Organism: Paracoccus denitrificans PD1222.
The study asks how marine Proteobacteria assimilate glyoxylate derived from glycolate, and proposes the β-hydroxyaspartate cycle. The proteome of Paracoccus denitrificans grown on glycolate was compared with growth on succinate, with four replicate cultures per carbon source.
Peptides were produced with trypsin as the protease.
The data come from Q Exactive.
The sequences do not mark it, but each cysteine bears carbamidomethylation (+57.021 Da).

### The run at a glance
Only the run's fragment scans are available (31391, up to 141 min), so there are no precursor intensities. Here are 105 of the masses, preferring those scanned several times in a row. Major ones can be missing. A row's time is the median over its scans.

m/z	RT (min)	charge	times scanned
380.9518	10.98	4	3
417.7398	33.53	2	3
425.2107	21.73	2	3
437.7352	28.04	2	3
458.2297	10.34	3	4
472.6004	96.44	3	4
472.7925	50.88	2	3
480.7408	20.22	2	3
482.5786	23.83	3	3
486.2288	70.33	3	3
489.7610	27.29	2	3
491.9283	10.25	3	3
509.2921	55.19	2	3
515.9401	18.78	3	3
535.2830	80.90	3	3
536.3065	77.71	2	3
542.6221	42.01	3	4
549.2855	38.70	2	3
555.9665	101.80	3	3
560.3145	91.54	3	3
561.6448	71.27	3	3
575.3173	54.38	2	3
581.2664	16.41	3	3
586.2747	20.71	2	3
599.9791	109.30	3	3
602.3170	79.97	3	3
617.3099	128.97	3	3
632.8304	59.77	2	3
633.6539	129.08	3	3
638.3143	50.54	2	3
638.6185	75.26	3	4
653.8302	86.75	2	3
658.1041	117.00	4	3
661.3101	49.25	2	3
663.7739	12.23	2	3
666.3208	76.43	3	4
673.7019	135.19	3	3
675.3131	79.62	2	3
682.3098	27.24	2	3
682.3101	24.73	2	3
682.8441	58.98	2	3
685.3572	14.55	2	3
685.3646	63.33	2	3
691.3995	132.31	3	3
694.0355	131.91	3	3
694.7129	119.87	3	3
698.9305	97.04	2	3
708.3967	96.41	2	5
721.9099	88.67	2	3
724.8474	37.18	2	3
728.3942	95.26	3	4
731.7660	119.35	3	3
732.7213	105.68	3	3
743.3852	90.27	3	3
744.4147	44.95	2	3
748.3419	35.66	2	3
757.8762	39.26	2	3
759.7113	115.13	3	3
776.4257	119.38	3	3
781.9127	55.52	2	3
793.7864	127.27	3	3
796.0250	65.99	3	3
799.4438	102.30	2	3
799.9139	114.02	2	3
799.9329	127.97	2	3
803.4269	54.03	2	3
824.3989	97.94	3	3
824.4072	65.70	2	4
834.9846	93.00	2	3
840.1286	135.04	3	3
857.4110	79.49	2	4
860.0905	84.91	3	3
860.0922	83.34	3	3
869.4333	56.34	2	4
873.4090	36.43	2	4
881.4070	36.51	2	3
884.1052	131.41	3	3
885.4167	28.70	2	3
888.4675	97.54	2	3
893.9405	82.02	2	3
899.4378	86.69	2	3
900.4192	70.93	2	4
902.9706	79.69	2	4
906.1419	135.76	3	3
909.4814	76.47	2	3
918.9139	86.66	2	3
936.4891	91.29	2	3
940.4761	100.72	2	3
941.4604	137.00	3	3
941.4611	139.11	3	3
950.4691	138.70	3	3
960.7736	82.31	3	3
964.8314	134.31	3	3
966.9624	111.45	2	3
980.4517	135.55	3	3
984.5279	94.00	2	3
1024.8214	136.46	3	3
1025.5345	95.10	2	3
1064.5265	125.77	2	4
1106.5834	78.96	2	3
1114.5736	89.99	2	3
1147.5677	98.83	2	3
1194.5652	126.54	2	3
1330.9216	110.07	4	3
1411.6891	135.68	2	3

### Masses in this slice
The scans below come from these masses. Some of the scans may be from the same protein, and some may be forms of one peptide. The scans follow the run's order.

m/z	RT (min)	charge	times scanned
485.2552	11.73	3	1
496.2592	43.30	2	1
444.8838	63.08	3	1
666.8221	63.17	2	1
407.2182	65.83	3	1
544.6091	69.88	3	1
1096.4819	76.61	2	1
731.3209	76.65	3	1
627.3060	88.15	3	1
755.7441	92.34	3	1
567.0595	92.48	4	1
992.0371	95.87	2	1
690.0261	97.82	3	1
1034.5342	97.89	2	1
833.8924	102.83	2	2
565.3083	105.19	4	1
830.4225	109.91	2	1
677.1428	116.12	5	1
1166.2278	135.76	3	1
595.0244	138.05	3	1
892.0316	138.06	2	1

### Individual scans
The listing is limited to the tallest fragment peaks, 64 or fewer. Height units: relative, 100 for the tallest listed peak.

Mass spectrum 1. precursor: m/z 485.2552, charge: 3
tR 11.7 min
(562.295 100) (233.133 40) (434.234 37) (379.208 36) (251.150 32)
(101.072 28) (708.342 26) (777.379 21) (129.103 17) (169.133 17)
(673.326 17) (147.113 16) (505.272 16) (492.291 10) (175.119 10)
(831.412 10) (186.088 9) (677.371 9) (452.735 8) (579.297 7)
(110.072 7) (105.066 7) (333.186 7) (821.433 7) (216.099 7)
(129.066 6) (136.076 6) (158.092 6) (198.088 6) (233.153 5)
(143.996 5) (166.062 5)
Candidate sequences:
1. LHQIGQSQGATSAR (99%)
Labelled peaks:
  175.119 y_1 +R
  333.186 y_3 +SA
  434.234 y_4 +T
  505.272 y_5 +A
  562.295 y_6 +G
  777.379 y_8 +SQ
  251.150 b_2 +LH
  379.208 b_3 +Q
  492.291 b_4 +I
  677.371 b_6 +GQ
  158.092 y_1-NH3
  673.326 y_7-NH3
  129.066 internal GA
  186.088 internal GQ
  198.088 internal QS-H2O
  216.099 internal QS
  101.072 Imm-Q
  110.072 Imm-H

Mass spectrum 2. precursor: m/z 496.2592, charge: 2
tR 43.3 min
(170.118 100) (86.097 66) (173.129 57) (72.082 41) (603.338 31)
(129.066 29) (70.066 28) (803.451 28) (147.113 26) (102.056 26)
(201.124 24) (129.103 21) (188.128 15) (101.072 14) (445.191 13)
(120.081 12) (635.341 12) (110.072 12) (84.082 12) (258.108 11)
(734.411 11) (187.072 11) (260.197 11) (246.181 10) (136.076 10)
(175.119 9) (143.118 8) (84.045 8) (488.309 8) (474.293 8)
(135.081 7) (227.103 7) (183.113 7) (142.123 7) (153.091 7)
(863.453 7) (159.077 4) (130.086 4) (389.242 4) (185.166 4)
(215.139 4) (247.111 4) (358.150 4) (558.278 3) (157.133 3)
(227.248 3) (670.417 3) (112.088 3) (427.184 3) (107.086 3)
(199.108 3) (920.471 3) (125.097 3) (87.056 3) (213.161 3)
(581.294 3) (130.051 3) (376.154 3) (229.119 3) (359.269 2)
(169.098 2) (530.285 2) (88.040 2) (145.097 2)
Candidate sequences:
1. AGEVM[+15.9949]VEIK (99%)
Labelled peaks:
  147.113 y_1 +K
  260.197 y_2 +I
  389.242 y_3 +E
  488.309 y_4 +V
  635.341 y_5 +M[+15.9949]
  734.411 y_6 +V
  863.453 y_7 +E
  920.471 y_8 +G
  129.066 b_2 +AG
  258.108 b_3 +E
  129.103 y_1-H2O
  130.086 y_1-NH3
  670.417 y_6-CH4SO
  101.072 a_2
  376.154 internal EVM[+15.9949]
  72.082 Imm-V
  84.045 Imm-E-H2O
  84.082 Imm-K-NH3
  86.097 Imm-L/I
  102.056 Imm-E

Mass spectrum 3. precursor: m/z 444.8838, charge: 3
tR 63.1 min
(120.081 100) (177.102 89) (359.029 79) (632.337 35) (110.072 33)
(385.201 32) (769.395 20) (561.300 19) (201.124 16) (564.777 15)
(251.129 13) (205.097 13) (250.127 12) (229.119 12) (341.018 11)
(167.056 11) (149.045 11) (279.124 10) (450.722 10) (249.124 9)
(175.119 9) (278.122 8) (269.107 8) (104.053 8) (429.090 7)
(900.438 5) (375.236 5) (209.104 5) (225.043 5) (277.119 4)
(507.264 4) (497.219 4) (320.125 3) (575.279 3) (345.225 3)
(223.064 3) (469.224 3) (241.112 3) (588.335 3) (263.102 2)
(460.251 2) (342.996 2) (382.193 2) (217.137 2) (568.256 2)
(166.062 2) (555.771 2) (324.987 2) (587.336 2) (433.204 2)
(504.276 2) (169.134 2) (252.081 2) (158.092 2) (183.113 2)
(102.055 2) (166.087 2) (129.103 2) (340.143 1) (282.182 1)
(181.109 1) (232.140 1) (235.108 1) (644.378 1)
Candidate sequences:
1. GFDLMHAGESIR (99%)
Labelled peaks:
  175.119 y_1 +R
  375.236 y_3 +SI
  504.276 y_4 +E
  561.300 y_5 +G
  632.337 y_6 +A
  769.395 y_7 +H
  385.201 y_7^2
  900.438 y_8 +M
  450.722 y_8^2
  507.264 y_9^2 +L
  564.777 y_10^2 +D
  205.097 b_2 +GF
  320.125 b_3 +D
  433.204 b_4 +L
  158.092 y_1-NH3
  555.771 y_10-H2O^2
  177.102 a_2
  181.109 internal HA-CO
  183.113 internal SI-H2O
  201.124 internal SI
  209.104 internal HA
  229.119 internal DL
  235.108 internal FD-CO
  241.112 internal MH-CO
  263.102 internal FD
  269.107 internal MH
  340.143 internal MHA
  382.193 internal LMH
  497.219 internal DLMH
  102.055 Imm-E
  104.053 Imm-M
  110.072 Imm-H
  120.081 Imm-F

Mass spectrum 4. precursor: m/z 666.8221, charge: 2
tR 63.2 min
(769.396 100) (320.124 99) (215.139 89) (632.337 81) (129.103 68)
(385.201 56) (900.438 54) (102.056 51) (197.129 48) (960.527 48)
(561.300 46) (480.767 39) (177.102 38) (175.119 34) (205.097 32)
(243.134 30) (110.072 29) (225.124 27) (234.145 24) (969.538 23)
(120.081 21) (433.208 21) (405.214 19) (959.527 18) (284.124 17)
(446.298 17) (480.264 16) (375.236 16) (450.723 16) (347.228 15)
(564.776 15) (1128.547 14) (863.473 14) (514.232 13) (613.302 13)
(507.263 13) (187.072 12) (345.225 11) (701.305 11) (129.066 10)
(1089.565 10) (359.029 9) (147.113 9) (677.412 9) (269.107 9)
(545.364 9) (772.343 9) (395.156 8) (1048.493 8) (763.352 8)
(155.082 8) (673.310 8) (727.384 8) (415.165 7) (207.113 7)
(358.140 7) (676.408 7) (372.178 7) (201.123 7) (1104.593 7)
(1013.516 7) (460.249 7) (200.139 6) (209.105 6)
Same neutral mass as scan 3, in a different charge state and at about the same time. Recurring here: scan 3's y_5, y_6, y_7, y_7^2, y_8, y_8^2, y_9^2 and y_10^2.
Candidate sequences:
1. GFDLMHAGESIR (99%)
Labelled peaks:
  175.119 y_1 +R
  375.236 y_3 +SI
  561.300 y_5 +GE
  632.337 y_6 +A
  769.396 y_7 +H
  385.201 y_7^2
  900.438 y_8 +M
  450.723 y_8^2
  1013.516 y_9 +L
  507.263 y_9^2
  1128.547 y_10 +D
  564.776 y_10^2
  205.097 b_2 +GF
  320.124 b_3 +D
  433.208 b_4 +L
  701.305 b_6 +MH
  772.343 b_7 +A
  177.102 a_2
  405.214 a_4
  673.310 a_6
  129.066 internal AG
  187.072 internal GE
  201.123 internal SI
  209.105 internal HA
  269.107 internal MH
  102.056 Imm-E
  110.072 Imm-H
  120.081 Imm-F
Probable second peptide in the scan: EIEPGEMVVISK/2 at m/z 665.85, with y_1 147.113, y_2 234.145, b_2 243.134, y_3 347.228, b_3 372.178, y_4 446.298, y_5 545.364, y_6 676.408, y_9 959.527

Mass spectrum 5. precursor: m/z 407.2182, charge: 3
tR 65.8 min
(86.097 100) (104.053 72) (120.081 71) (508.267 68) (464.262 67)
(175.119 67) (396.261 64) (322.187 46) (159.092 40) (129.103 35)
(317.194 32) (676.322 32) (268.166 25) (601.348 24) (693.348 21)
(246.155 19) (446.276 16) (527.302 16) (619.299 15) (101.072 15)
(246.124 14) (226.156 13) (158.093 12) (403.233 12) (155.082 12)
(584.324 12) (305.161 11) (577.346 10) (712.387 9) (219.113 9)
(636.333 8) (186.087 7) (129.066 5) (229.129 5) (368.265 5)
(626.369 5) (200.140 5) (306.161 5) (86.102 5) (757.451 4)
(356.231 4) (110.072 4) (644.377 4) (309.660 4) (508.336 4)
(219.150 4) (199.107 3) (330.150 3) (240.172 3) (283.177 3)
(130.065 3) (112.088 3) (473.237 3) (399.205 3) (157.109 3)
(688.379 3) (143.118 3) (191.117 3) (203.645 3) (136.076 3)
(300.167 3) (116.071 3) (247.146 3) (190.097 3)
Candidate sequences:
1. KPGIMGQWFR (99%)
Labelled peaks:
  175.119 y_1 +R
  322.187 y_2 +F
  508.267 y_3 +W
  636.333 y_4 +Q
  693.348 y_5 +G
  226.156 b_2 +KP
  283.177 b_3 +G
  396.261 b_4 +I
  527.302 b_5 +M
  584.324 b_6 +G
  712.387 b_7 +Q
  157.109 y_1-H2O
  158.093 y_1-NH3
  305.161 y_2-NH3
  246.124 y_3-NH3^2
  619.299 y_4-NH3
  676.322 y_5-NH3
  368.265 a_4
  155.082 internal PG
  186.087 internal GQ
  268.166 internal PGI
  399.205 internal PGIM
  86.097 Imm-L/I
  101.072 Imm-Q
  104.053 Imm-M
  112.088 Imm-R-NH3
  120.081 Imm-F
  159.092 Imm-W
Probable second peptide in the scan: AKFVPTIFAAR/3 at m/z 407.58, with b_2 200.140, y_2 246.155, y_3 317.194, b_4 446.276, y_4 464.262, y_5 577.346, b_6 644.377

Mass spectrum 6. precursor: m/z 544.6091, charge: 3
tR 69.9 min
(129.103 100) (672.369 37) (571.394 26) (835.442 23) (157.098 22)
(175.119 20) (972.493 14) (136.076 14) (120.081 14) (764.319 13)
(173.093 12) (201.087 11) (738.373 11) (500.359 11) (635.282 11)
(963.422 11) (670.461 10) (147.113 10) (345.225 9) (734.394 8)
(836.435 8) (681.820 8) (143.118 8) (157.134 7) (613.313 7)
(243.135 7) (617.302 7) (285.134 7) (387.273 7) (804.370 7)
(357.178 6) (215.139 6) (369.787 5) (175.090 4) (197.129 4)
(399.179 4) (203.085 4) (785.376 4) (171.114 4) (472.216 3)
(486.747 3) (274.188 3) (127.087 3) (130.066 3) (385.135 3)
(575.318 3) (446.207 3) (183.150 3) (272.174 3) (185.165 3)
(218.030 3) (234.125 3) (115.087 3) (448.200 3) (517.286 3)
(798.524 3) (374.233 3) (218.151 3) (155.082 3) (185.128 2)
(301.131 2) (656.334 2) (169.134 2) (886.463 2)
Candidate sequences:
1. GVLENFHYPTEGLR (99%)
Labelled peaks:
  175.119 y_1 +R
  345.225 y_3 +GL
  575.318 y_5 +TE
  672.369 y_6 +P
  835.442 y_7 +Y
  972.493 y_8 +H
  486.747 y_8^2
  617.302 y_10^2 +NF
  681.820 y_11^2 +E
  738.373 y_12^2 +L
  157.098 b_2 +GV
  472.216 b_8-NH3^2
  129.103 a_2
  143.118 internal GL-CO
  171.114 internal GL
  215.139 internal LE-CO
  243.135 internal LE
  285.134 internal FH
  301.131 internal HY
  357.178 internal LEN
  399.179 internal NFH
  448.200 internal FHY
  120.081 Imm-F
  136.076 Imm-Y

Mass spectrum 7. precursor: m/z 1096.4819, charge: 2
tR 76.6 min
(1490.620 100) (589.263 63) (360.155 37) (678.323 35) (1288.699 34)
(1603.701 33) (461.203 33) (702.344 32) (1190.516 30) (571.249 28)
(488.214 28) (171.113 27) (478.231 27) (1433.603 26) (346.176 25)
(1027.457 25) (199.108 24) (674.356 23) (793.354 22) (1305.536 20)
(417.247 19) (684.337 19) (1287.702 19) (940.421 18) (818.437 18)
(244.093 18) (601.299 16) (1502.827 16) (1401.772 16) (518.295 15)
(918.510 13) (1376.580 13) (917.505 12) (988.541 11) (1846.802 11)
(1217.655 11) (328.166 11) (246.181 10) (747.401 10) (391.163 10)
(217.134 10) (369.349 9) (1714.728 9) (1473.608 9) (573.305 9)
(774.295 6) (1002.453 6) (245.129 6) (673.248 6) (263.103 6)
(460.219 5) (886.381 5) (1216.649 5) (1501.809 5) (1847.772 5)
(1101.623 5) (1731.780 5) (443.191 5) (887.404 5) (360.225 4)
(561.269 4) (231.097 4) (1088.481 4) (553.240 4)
Candidate sequences:
1. TPFDQIGGADYSFDCTGNVK (99%)
Labelled peaks:
  246.181 y_2 +VK
  360.225 y_3 +N
  417.247 y_4 +G
  518.295 y_5 +T
  678.323 y_6 +C
  793.354 y_7 +D
  940.421 y_8 +F
  1027.457 y_9 +S
  1190.516 y_10 +Y
  1305.536 y_11 +D
  1376.580 y_12 +A
  1433.603 y_13 +G
  1490.620 y_14 +G
  1603.701 y_15 +I
  1731.780 y_16 +Q
  1846.802 y_17 +D
  199.108 b_2 +TP
  346.176 b_3 +F
  461.203 b_4 +D
  589.263 b_5 +Q
  702.344 b_6 +I
  1002.453 b_10
  1473.608 y_14-NH3
  1714.728 y_16-NH3
  328.166 b_3-H2O
  443.191 b_4-H2O
  571.249 b_5-H2O
  684.337 b_6-H2O
  171.113 a_2
  561.269 a_5
  674.356 a_6
  217.134 internal PF-CO
  244.093 internal DQ
  245.129 internal PF
  263.103 internal FD
  360.155 internal PFD
  391.163 internal FDQ
  488.214 internal PFDQ
  601.299 internal PFDQI

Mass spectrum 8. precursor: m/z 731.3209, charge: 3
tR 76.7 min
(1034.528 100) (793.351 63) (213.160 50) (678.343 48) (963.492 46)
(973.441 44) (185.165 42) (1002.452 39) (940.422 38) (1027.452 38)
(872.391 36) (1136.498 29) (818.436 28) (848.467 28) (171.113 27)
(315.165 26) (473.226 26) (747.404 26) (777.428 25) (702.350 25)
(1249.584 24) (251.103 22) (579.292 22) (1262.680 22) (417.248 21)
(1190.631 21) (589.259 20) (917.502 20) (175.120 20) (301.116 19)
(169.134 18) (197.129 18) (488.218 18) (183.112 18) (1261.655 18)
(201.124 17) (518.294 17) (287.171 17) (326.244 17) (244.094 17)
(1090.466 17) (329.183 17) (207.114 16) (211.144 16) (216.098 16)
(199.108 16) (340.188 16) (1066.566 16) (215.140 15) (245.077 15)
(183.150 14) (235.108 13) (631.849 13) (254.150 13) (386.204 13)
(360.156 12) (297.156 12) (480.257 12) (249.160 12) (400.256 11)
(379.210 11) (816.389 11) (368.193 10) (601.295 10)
Same neutral mass as scan 7, at another charge and at about the same time. Shared peaks include that scan's b_5, b_6, b_10, y_4, y_5, y_7, y_8 and y_9.
Candidate sequences:
1. TPFDQIGGADYSFDCTGNVK (90%)
Labelled peaks:
  417.248 y_4
  518.294 y_5 +T
  793.351 y_7 +DC
  940.422 y_8 +F
  1027.452 y_9 +S
  199.108 b_2 +TP
  589.259 b_5 +FDQ
  702.350 b_6 +I
  816.389 b_8 +GG
  1002.452 b_10 +AD
  171.113 a_2
  244.094 internal GAD
  301.116 internal GGAD
  360.156 internal PFD
  488.218 internal PFDQ
  601.295 internal PFDQI
Probable second peptide in the scan: LVLYTGGYDSFAR/2 at m/z 731.37, with y_1 175.120, b_2 213.160, b_3 326.244, y_4 480.257, y_8 872.391, y_9 973.441, y_10 1136.498, y_11 1249.584

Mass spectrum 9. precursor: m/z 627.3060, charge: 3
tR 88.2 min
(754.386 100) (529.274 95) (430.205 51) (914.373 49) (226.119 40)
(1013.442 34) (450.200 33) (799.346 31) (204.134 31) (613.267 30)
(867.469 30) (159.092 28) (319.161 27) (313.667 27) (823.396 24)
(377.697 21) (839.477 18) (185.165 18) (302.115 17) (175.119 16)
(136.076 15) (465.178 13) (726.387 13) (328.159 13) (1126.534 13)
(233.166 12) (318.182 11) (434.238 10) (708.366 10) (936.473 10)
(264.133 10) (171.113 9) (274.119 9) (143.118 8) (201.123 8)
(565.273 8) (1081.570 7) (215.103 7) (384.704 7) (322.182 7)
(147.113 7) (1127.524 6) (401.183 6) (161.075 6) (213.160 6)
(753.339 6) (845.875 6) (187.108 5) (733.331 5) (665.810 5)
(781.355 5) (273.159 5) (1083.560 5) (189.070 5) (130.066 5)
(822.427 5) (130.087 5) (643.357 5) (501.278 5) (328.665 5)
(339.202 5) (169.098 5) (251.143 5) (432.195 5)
Candidate sequences:
1. GRTDVPQIVDWYMDGK (99%)
Labelled peaks:
  147.113 y_1 +K
  204.134 y_2 +G
  319.161 y_3 +D
  450.200 y_4 +M
  613.267 y_5 +Y
  799.346 y_6 +W
  914.373 y_7 +D
  1013.442 y_8 +V
  1126.534 y_9 +I
  430.205 b_4
  529.274 b_5 +V
  313.667 b_6^2 +P
  754.386 b_7 +Q
  377.697 b_7^2
  867.469 b_8 +I
  434.238 b_8^2
  1081.570 b_10 +VD
  130.087 y_1-NH3
  187.108 y_2-NH3
  432.195 y_4-H2O
  501.278 a_5
  726.387 a_7
  839.477 a_8
  185.165 internal IV-CO
  213.160 internal IV
  215.103 internal DV
  226.119 internal PQ
  274.119 internal DW-CO
  302.115 internal DW
  339.202 internal PQI
  401.183 internal VDW
  465.178 internal DWY
  136.076 Imm-Y
  159.092 Imm-W

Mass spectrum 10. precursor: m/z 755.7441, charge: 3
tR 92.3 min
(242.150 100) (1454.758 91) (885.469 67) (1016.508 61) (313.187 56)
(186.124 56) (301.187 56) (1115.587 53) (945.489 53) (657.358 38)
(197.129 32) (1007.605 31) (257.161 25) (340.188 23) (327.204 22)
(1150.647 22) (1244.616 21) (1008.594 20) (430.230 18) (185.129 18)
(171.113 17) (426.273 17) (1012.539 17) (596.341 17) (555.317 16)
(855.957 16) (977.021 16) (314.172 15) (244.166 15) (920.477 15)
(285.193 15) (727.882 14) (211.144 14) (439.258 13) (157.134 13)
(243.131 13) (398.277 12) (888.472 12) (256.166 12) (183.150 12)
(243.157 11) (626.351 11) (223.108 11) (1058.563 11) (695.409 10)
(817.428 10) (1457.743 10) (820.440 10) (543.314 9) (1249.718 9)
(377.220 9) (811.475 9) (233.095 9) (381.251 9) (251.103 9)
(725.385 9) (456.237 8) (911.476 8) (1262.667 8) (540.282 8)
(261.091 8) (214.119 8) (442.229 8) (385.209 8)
Candidate sequences:
1. AAVALEAGKPLEVMEVNLEGPK (99%)
Labelled peaks:
  244.166 y_2 +PK
  301.187 y_3 +G
  430.230 y_4 +E
  543.314 y_5 +L
  657.358 y_6 +N
  885.469 y_8 +EV
  1016.508 y_9 +M
  1115.587 y_10 +V
  1244.616 y_11 +E
  1454.758 y_13 +PL
  727.882 y_13^2
  820.440 y_15^2 +GK
  855.957 y_16^2 +A
  920.477 y_17^2 +E
  977.021 y_18^2 +L
  1012.539 y_19^2 +A
  242.150 b_3 +AAV
  313.187 b_4 +A
  426.273 b_5 +L
  555.317 b_6 +E
  626.351 b_7 +A
  811.475 b_9 +GK
  1150.647 b_12 +PLE
  1249.718 b_13 +V
  911.476 y_17-H2O^2
  285.193 a_4
  398.277 a_5
  157.134 internal AL-CO
  171.113 internal AV
  183.150 internal PL-CO
  185.129 internal AL
  186.124 internal GK
  211.144 internal PL
  214.119 internal VN
  233.095 internal ME-CO
  257.161 internal AGK
  261.091 internal ME
  314.172 internal ALE
  327.204 internal VNL
  340.188 internal PLE
  385.209 internal ALEA
  439.258 internal PLEV

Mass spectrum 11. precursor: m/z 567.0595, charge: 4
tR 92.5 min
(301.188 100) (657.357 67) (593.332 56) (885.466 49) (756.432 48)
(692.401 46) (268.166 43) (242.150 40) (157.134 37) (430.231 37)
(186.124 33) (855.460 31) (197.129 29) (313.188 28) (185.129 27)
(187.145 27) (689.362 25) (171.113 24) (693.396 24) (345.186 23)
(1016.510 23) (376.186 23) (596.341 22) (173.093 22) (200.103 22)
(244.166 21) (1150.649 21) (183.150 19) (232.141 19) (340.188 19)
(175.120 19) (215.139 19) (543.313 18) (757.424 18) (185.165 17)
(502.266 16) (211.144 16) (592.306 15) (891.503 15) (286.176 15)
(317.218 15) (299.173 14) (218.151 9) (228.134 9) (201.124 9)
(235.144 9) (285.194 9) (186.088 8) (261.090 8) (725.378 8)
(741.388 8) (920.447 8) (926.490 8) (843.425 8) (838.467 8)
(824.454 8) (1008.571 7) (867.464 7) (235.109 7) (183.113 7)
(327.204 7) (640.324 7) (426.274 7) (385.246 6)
The same neutral mass as scan 10, at another charge and at about the same time. Shared peaks include that scan's b_12, y_2, y_3, y_4, y_5, y_6, y_8 and y_9.
Candidate sequences:
1. AAVALEAGKPLEVMEVNLEGPK (99%)
Labelled peaks:
  244.166 y_2 +PK
  301.188 y_3 +G
  430.231 y_4 +E
  543.313 y_5 +L
  657.357 y_6 +N
  756.432 y_7 +V
  885.466 y_8 +E
  1016.510 y_9 +M
  242.150 b_3 +AAV
  313.188 b_4 +A
  426.274 b_5 +L
  1150.649 b_12
  867.464 y_8-H2O
  891.503 b_10-NH3
  285.194 a_4
  327.204 internal VNL
  340.188 internal PLE

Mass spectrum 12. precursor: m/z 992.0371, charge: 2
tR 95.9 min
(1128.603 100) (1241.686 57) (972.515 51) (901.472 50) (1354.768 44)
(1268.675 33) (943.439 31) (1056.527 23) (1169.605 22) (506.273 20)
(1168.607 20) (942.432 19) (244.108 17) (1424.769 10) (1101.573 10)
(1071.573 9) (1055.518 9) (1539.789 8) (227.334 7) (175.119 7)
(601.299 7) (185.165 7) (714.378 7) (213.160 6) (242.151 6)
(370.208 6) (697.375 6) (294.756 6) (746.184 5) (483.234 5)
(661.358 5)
Candidate sequences:
1. GWGQSIIIGVAPAGAEISTR (90%)
Labelled peaks:
  175.119 y_1 +R
  901.472 y_9
  972.515 y_10 +A
  1071.573 y_11 +V
  1128.603 y_12 +G
  1241.686 y_13 +I
  1354.768 y_14 +I
  244.108 b_2 +GW

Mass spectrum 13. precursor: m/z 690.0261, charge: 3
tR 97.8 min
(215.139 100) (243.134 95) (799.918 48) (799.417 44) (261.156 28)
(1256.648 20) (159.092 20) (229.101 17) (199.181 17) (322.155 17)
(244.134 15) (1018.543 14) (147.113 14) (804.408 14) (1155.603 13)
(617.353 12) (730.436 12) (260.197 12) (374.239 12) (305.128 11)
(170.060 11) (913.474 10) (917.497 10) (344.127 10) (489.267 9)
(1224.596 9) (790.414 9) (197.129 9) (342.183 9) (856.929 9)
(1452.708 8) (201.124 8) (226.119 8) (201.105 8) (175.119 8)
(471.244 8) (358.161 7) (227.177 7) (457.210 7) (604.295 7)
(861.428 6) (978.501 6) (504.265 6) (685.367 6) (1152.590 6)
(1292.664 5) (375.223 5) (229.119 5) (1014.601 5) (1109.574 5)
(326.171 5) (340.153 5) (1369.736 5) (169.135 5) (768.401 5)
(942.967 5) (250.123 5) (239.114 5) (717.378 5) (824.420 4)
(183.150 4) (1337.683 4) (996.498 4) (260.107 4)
Candidate sequences:
1. IEIDPMITHTLSLDDINK (99%)
Labelled peaks:
  147.113 y_1 +K
  261.156 y_2 +N
  374.239 y_3 +I
  489.267 y_4 +D
  604.295 y_5 +D
  717.378 y_6 +L
  804.408 y_7 +S
  917.497 y_8 +L
  1018.543 y_9 +T
  1155.603 y_10 +H
  1256.648 y_11 +T
  1369.736 y_12 +I
  685.367 y_12^2
  799.417 y_14^2 +PM
  856.929 y_15^2 +D
  243.134 b_2 +IE
  471.244 b_4 +ID
  913.474 b_8
  215.139 a_2
  201.105 internal PM-CO
  201.124 internal LS
  229.101 internal PM
  229.119 internal ID
  239.114 internal TH
  326.171 internal IDP
  340.153 internal EID-H2O
  342.183 internal PMI
  344.127 internal DPM
  358.161 internal EID
  457.210 internal IDPM
  799.918 y_14^2+i
Probable second peptide in the scan: WYADDKDYGNLLLEDLK/3 at m/z 691.00, with y_2 260.197, y_3 375.223, y_4 504.265, y_5 617.353, y_6 730.436

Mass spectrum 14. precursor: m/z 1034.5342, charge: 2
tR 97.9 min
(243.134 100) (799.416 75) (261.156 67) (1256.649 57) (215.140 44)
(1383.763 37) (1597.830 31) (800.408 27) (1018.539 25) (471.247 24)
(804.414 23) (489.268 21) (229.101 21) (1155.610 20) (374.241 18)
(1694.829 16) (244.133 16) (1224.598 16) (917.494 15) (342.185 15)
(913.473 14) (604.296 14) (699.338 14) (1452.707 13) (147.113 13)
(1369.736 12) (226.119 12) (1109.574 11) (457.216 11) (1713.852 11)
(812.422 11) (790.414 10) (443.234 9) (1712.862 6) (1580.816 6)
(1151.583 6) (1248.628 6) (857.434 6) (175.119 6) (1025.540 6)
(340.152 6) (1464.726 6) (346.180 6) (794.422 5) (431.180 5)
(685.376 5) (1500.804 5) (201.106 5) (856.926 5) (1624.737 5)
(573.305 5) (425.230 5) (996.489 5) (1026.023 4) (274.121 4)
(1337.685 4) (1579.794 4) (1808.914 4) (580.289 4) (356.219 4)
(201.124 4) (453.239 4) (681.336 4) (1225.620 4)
Same neutral mass as scan 13, in a different charge state and at about the same time. Recurring here: scan 13's y_8, y_9, y_10, y_11, y_12, y_12^2, y_14^2 and y_15^2.
Candidate sequences:
1. IEIDPMITHTLSLDDINK (99%)
Labelled peaks:
  147.113 y_1 +K
  261.156 y_2 +N
  374.241 y_3 +I
  489.268 y_4 +D
  604.296 y_5 +D
  804.414 y_7 +SL
  917.494 y_8 +L
  1018.539 y_9 +T
  1155.610 y_10 +H
  1256.649 y_11 +T
  1369.736 y_12 +I
  685.376 y_12^2
  1597.830 y_14 +PM
  799.416 y_14^2
  1712.862 y_15 +D
  856.926 y_15^2
  243.134 b_2 +IE
  356.219 b_3 +I
  471.247 b_4 +D
  699.338 b_6 +PM
  812.422 b_7 +I
  913.473 b_8 +T
  1151.583 b_10 +HT
  1579.794 b_14
  790.414 b_14^2
  1694.829 b_15 +D
  244.133 y_2-NH3
  1580.816 y_14-NH3
  1808.914 y_16-NH3
  453.239 b_4-H2O
  681.336 b_6-H2O
  794.422 b_7-H2O
  215.140 a_2
  1025.540 p-H2O^2
  1026.023 p-NH3^2
  201.106 internal PM-CO
  201.124 internal LS
  229.101 internal PM
  342.185 internal PMI
  346.180 internal MIT
  431.180 internal SLDD
  443.234 internal PMIT
  457.216 internal IDPM
  580.289 internal PMITH
  857.434 y_15^2+i
  1713.852 y_15+i

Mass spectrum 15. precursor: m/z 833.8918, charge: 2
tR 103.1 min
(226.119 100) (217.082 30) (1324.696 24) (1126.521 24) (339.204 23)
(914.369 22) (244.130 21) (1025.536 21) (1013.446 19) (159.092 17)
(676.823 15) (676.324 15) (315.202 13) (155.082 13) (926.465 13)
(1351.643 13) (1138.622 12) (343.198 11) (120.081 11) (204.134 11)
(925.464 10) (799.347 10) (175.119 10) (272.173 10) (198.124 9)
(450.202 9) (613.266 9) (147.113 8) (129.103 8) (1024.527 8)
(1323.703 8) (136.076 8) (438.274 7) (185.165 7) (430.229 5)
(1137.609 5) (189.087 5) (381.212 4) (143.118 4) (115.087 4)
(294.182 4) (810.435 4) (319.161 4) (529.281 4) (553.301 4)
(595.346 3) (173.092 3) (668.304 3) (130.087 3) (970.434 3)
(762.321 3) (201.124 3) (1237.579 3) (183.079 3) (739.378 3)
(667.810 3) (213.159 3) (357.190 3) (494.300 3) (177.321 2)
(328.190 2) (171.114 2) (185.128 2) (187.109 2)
Compared with scan 9, the neutral mass is about 213.13 Da lighter. The peaks in common include that scan's y_2, y_3, y_4, y_5, y_6, y_7, y_8 and y_9. Moved by the same mass: scan 9's b_4 to 217.082 (b_2 here).
Candidate sequences:
1. TDVPQIVDWYMDGK (99%)
Labelled peaks:
  147.113 y_1 +K
  204.134 y_2 +G
  319.161 y_3 +D
  450.202 y_4 +M
  613.266 y_5 +Y
  799.347 y_6 +W
  914.369 y_7 +D
  1013.446 y_8 +V
  1126.521 y_9 +I
  1351.643 y_11 +PQ
  676.324 y_11^2
  217.082 b_2 +TD
  129.103 y_1-H2O
  130.087 y_1-NH3
  187.109 y_2-NH3
  667.810 y_11-NH3^2
  189.087 a_2
  328.190 internal IVD
  339.204 internal PQI
  438.274 internal VPQI
  553.301 internal PQIVD
  739.378 internal PQIVDW
  136.076 Imm-Y
  159.092 Imm-W
  676.823 y_11^2+i
Probable second peptide in the scan: ATAVWLVDNTTLSFK/2 at m/z 833.44, with b_2 173.092, b_3 244.130, y_2 294.182, b_4 343.198, y_3 381.212, y_4 494.300, b_5 529.281, y_5 595.346, y_7 810.435, y_8 925.464, y_9 1024.527, y_11 1323.703

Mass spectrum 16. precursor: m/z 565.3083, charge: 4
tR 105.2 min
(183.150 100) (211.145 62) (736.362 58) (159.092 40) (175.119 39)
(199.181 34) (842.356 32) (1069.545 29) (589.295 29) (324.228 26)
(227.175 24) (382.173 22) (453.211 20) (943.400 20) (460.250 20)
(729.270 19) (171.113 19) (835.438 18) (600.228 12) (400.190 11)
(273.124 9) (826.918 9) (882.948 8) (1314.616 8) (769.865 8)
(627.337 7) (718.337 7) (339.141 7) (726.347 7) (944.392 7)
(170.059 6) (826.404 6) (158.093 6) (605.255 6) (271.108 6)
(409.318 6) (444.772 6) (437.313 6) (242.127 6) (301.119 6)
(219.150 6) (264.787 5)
Candidate sequences:
1. GIPIILISHNMPHVFEVADR (99%)
Labelled peaks:
  175.119 y_1 +R
  460.250 y_4 +VAD
  589.295 y_5 +E
  736.362 y_6 +F
  835.438 y_7 +V
  1069.545 y_9 +PH
  726.347 y_12^2 +HNM
  769.865 y_13^2 +S
  826.404 y_14^2 +I
  882.948 y_15^2 +L
  171.113 b_2 +GI
  158.093 y_1-NH3
  324.228 internal IPI
  339.141 internal SHN
  437.313 internal IPII

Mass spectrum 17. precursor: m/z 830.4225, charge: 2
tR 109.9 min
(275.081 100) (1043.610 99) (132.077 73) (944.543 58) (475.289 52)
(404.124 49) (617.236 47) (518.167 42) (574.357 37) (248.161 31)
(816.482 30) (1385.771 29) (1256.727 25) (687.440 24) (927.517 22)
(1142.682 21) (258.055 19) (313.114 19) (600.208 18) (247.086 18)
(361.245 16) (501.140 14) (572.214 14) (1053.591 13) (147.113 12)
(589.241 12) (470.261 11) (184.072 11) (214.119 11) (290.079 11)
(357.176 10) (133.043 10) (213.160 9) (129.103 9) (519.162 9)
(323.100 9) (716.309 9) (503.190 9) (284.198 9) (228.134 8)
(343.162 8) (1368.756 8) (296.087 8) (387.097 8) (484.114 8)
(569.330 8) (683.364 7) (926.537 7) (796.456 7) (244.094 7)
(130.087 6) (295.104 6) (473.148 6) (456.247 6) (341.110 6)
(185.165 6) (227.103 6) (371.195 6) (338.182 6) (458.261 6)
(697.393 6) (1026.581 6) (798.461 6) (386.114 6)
Candidate sequences:
1. NCENVVQEIVNLTK (99%)
Labelled peaks:
  147.113 y_1 +K
  248.161 y_2 +T
  361.245 y_3 +L
  475.289 y_4 +N
  574.357 y_5 +V
  687.440 y_6 +I
  816.482 y_7 +E
  944.543 y_8 +Q
  1043.610 y_9 +V
  1142.682 y_10 +V
  1256.727 y_11 +N
  1385.771 y_12 +E
  275.081 b_2 +NC
  404.124 b_3 +E
  518.167 b_4 +N
  617.236 b_5 +V
  716.309 b_6 +V
  129.103 y_1-H2O
  130.087 y_1-NH3
  458.261 y_4-NH3
  926.537 y_8-H2O
  927.517 y_8-NH3
  1026.581 y_9-NH3
  258.055 b_2-NH3
  386.114 b_3-H2O
  387.097 b_3-NH3
  501.140 b_4-NH3
  600.208 b_5-NH3
  247.086 a_2
  589.241 a_5
  185.165 internal IV-CO
  213.160 internal IV
  214.119 internal NV
  228.134 internal VQ
  244.094 internal EN
  290.079 internal CE
  343.162 internal ENV
  357.176 internal VQE
  371.195 internal QEI
  456.247 internal VVQE
  470.261 internal VQEI
  503.190 internal CENV
  133.043 Imm-C(cam)

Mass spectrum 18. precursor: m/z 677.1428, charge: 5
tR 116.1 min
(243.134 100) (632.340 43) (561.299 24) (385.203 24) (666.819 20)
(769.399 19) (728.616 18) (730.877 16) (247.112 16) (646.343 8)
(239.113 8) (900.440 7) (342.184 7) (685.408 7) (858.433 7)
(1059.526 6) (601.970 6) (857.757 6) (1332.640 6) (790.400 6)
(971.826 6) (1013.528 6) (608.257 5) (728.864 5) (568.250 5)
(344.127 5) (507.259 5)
Compared with scan 4, the neutral mass is about 2049.05 Da heavier. Shared peaks include that scan's y_5, y_6, y_7, y_7^2, y_8, y_9 and y_9^2.
Candidate sequences:
1. IEIDPMITHTLSLDDINKGFDLMHAGESIR (90%)
Labelled peaks:
  561.299 y_5
  632.340 y_6 +A
  769.399 y_7 +H
  385.203 y_7^2
  900.440 y_8 +M
  1013.528 y_9 +L
  507.259 y_9^2
  1332.640 y_12 +GFD
  666.819 y_12^2
  730.877 y_13^2 +K
  1059.526 y_19^2
  243.134 b_2 +IE
  790.400 b_14^2
  239.113 internal TH
  342.184 internal PMI
  344.127 internal DPM

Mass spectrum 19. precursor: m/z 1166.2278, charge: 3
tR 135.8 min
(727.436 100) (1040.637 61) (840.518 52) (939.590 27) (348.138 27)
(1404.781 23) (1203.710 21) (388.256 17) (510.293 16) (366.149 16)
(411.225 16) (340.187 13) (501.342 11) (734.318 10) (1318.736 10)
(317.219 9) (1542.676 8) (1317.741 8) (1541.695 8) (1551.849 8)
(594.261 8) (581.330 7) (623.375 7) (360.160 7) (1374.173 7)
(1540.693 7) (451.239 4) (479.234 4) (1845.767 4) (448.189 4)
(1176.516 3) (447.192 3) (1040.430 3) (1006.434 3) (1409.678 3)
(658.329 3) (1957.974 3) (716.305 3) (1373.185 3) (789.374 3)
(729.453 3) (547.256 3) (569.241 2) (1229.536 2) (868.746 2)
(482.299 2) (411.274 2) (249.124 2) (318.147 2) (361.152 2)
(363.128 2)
Candidate sequences:
1. FSMLDGTPIFHYMGCSTFSNYTVLPEIAVAK (99%)
Labelled peaks:
  317.219 y_3 +VAK
  388.256 y_4 +A
  501.342 y_5 +I
  727.436 y_7 +PE
  840.518 y_8 +L
  939.590 y_9 +V
  1040.637 y_10 +T
  1203.710 y_11 +Y
  1317.741 y_12 +N
  1404.781 y_13 +S
  1551.849 y_14 +F
  1373.185 y_24^2
  366.149 b_3 +FSM
  479.234 b_4 +L
  594.261 b_5 +D
  1409.678 b_12
  1540.693 b_13 +M
  348.138 b_3-H2O
  734.318 b_7-H2O
  451.239 a_4
  249.124 internal TF
  340.187 internal LPE
  360.160 internal MLD
  411.225 internal PEIA
  447.192 internal SMLD
  510.293 internal PEIAV
  581.330 internal PEIAVA
  789.374 internal PIFHYM
  1318.736 y_12+i
  1541.695 b_13+i

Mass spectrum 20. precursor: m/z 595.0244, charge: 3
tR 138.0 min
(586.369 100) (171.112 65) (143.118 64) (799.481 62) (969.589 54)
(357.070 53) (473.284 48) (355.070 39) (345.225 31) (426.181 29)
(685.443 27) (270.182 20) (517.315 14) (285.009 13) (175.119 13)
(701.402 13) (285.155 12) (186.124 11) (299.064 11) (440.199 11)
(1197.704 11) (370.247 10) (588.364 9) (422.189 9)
Candidate sequences:
1. AVVFGLGGIGLNVLQGLR (80%)
2. AVVFGLGGIGLNVIQGLR (20%)
The I/L forms fit the peaks equally well.
Labelled peaks for the first candidate:
  175.119 y_1 +R
  345.225 y_3 +GL
  473.284 y_4 +Q
  586.369 y_5 +L
  685.443 y_6 +V
  799.481 y_7 +N
  969.589 y_9 +GL
  171.112 b_2 +AV
  270.182 b_3 +V
  701.402 b_8
  1197.704 b_13
  143.118 a_2
  285.155 internal GLN

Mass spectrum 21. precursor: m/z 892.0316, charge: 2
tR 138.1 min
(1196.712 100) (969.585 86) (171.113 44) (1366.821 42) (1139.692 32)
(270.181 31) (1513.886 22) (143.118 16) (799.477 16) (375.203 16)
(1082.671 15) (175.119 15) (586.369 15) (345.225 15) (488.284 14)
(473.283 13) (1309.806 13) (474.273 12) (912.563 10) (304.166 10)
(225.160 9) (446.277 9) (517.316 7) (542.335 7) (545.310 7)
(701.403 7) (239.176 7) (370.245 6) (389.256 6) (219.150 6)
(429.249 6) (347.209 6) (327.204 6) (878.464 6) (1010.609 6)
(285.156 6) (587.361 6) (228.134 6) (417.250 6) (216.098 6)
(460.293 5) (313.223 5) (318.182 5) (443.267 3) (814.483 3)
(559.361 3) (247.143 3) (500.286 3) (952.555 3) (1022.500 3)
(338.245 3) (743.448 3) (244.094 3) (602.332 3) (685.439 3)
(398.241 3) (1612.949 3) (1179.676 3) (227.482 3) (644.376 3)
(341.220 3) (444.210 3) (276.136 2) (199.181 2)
Candidate sequences:
1. AVVFGLGGIGLNVLQGLR (80%)
2. AVVFGLGGIGLNVIQGLR (20%)
The I/L forms fit the peaks equally well.
Labelled peaks for the first candidate:
  175.119 y_1 +R
  345.225 y_3 +GL
  473.283 y_4 +Q
  586.369 y_5 +L
  685.439 y_6 +V
  799.477 y_7 +N
  912.563 y_8 +L
  969.585 y_9 +G
  1082.671 y_10 +I
  1139.692 y_11 +G
  1196.712 y_12 +G
  1309.806 y_13 +L
  1366.821 y_14 +G
  1513.886 y_15 +F
  1612.949 y_16 +V
  171.113 b_2 +AV
  270.181 b_3 +V
  417.250 b_4 +F
  474.273 b_5 +G
  587.361 b_6 +L
  644.376 b_7 +G
  701.403 b_8 +G
  814.483 b_9 +I
  952.555 y_9-NH3
  143.118 a_2
  389.256 a_4
  446.277 a_5
  559.361 a_6
  219.150 internal VF-CO
  228.134 internal LN
  247.143 internal VF
  285.156 internal GLN
  304.166 internal VFG
  318.182 internal FGL
  327.204 internal LNV
  341.220 internal VLQ
  375.203 internal FGLG
  398.241 internal IGLN

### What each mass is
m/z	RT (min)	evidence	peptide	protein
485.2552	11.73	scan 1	LHQIGQSQGATSAR	Protein tyrosine phosphatase (A1AYI6)
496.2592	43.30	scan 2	AGEVM[+15.9949]VEIK	flhA
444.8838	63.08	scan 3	GFDLMHAGESIR	flhA
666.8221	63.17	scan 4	GFDLMHAGESIR	flhA
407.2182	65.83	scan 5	KPGIMGQWFR	Ribose ABC transporter ATP-binding protein / fructose ABC transporter ATP-binding protein / mannose ABC transporter ATP-binding protein (A1AZC1)
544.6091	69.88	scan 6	GVLENFHYPTEGLR	Protein tyrosine phosphatase (A1AYI6)
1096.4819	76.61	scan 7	TPFDQIGGADYSFDCTGNVK	flhA
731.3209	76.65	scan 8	TPFDQIGGADYSFDCTGNVK	flhA
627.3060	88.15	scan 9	GRTDVPQIVDWYMDGK	flhA
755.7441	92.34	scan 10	AAVALEAGKPLEVMEVNLEGPK	flhA
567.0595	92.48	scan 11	AAVALEAGKPLEVMEVNLEGPK	flhA
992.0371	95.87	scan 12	GWGQSIIIGVAPAGAEISTR	flhA
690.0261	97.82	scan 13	IEIDPMITHTLSLDDINK	flhA
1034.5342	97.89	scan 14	IEIDPMITHTLSLDDINK	flhA
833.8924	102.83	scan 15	TDVPQIVDWYMDGK	flhA
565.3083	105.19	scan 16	GIPIILISHNMPHVFEVADR	Ribose ABC transporter ATP-binding protein / fructose ABC transporter ATP-binding protein / mannose ABC transporter ATP-binding protein (A1AZC1)
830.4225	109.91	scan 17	NCENVVQEIVNLTK	flhA
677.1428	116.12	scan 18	IEIDPMITHTLSLDDINKGFDLMHAGESIR	flhA
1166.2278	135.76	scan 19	FSMLDGTPIFHYMGCSTFSNYTVLPEIAVAK	flhA
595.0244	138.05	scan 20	AVVFGLGGIGLNVLQGLR (I or L uncertain)	flhA
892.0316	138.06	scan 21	AVVFGLGGIGLNVLQGLR (I or L uncertain)	flhA

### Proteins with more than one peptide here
- Scans 1 and 6: 2 peptides of Protein tyrosine phosphatase (Pden_0216, A1AYI6). These scans cover residues 56-69 and 161-174 of its 178 residues.
- Scans 2, 3, 4, 7, 8, 9, 10, 11, 12, 13, 14, 15, 17, 18, 19, 20 and 21: 12 peptides of S-(hydroxymethyl)glutathione dehydrogenase (flhA, P45382). These scans cover residues 5-35, 125-155, 191-208, 241-274, 286-305 and 325-370 of its 375 residues.
- Scans 5 and 16: 2 peptides of Ribose ABC transporter ATP-binding protein / fructose ABC transporter ATP-binding protein / mannose ABC transporter ATP-binding protein (Pden_0503, A1AZC1). These scans cover residues 114-123 and 205-224 of its 264 residues.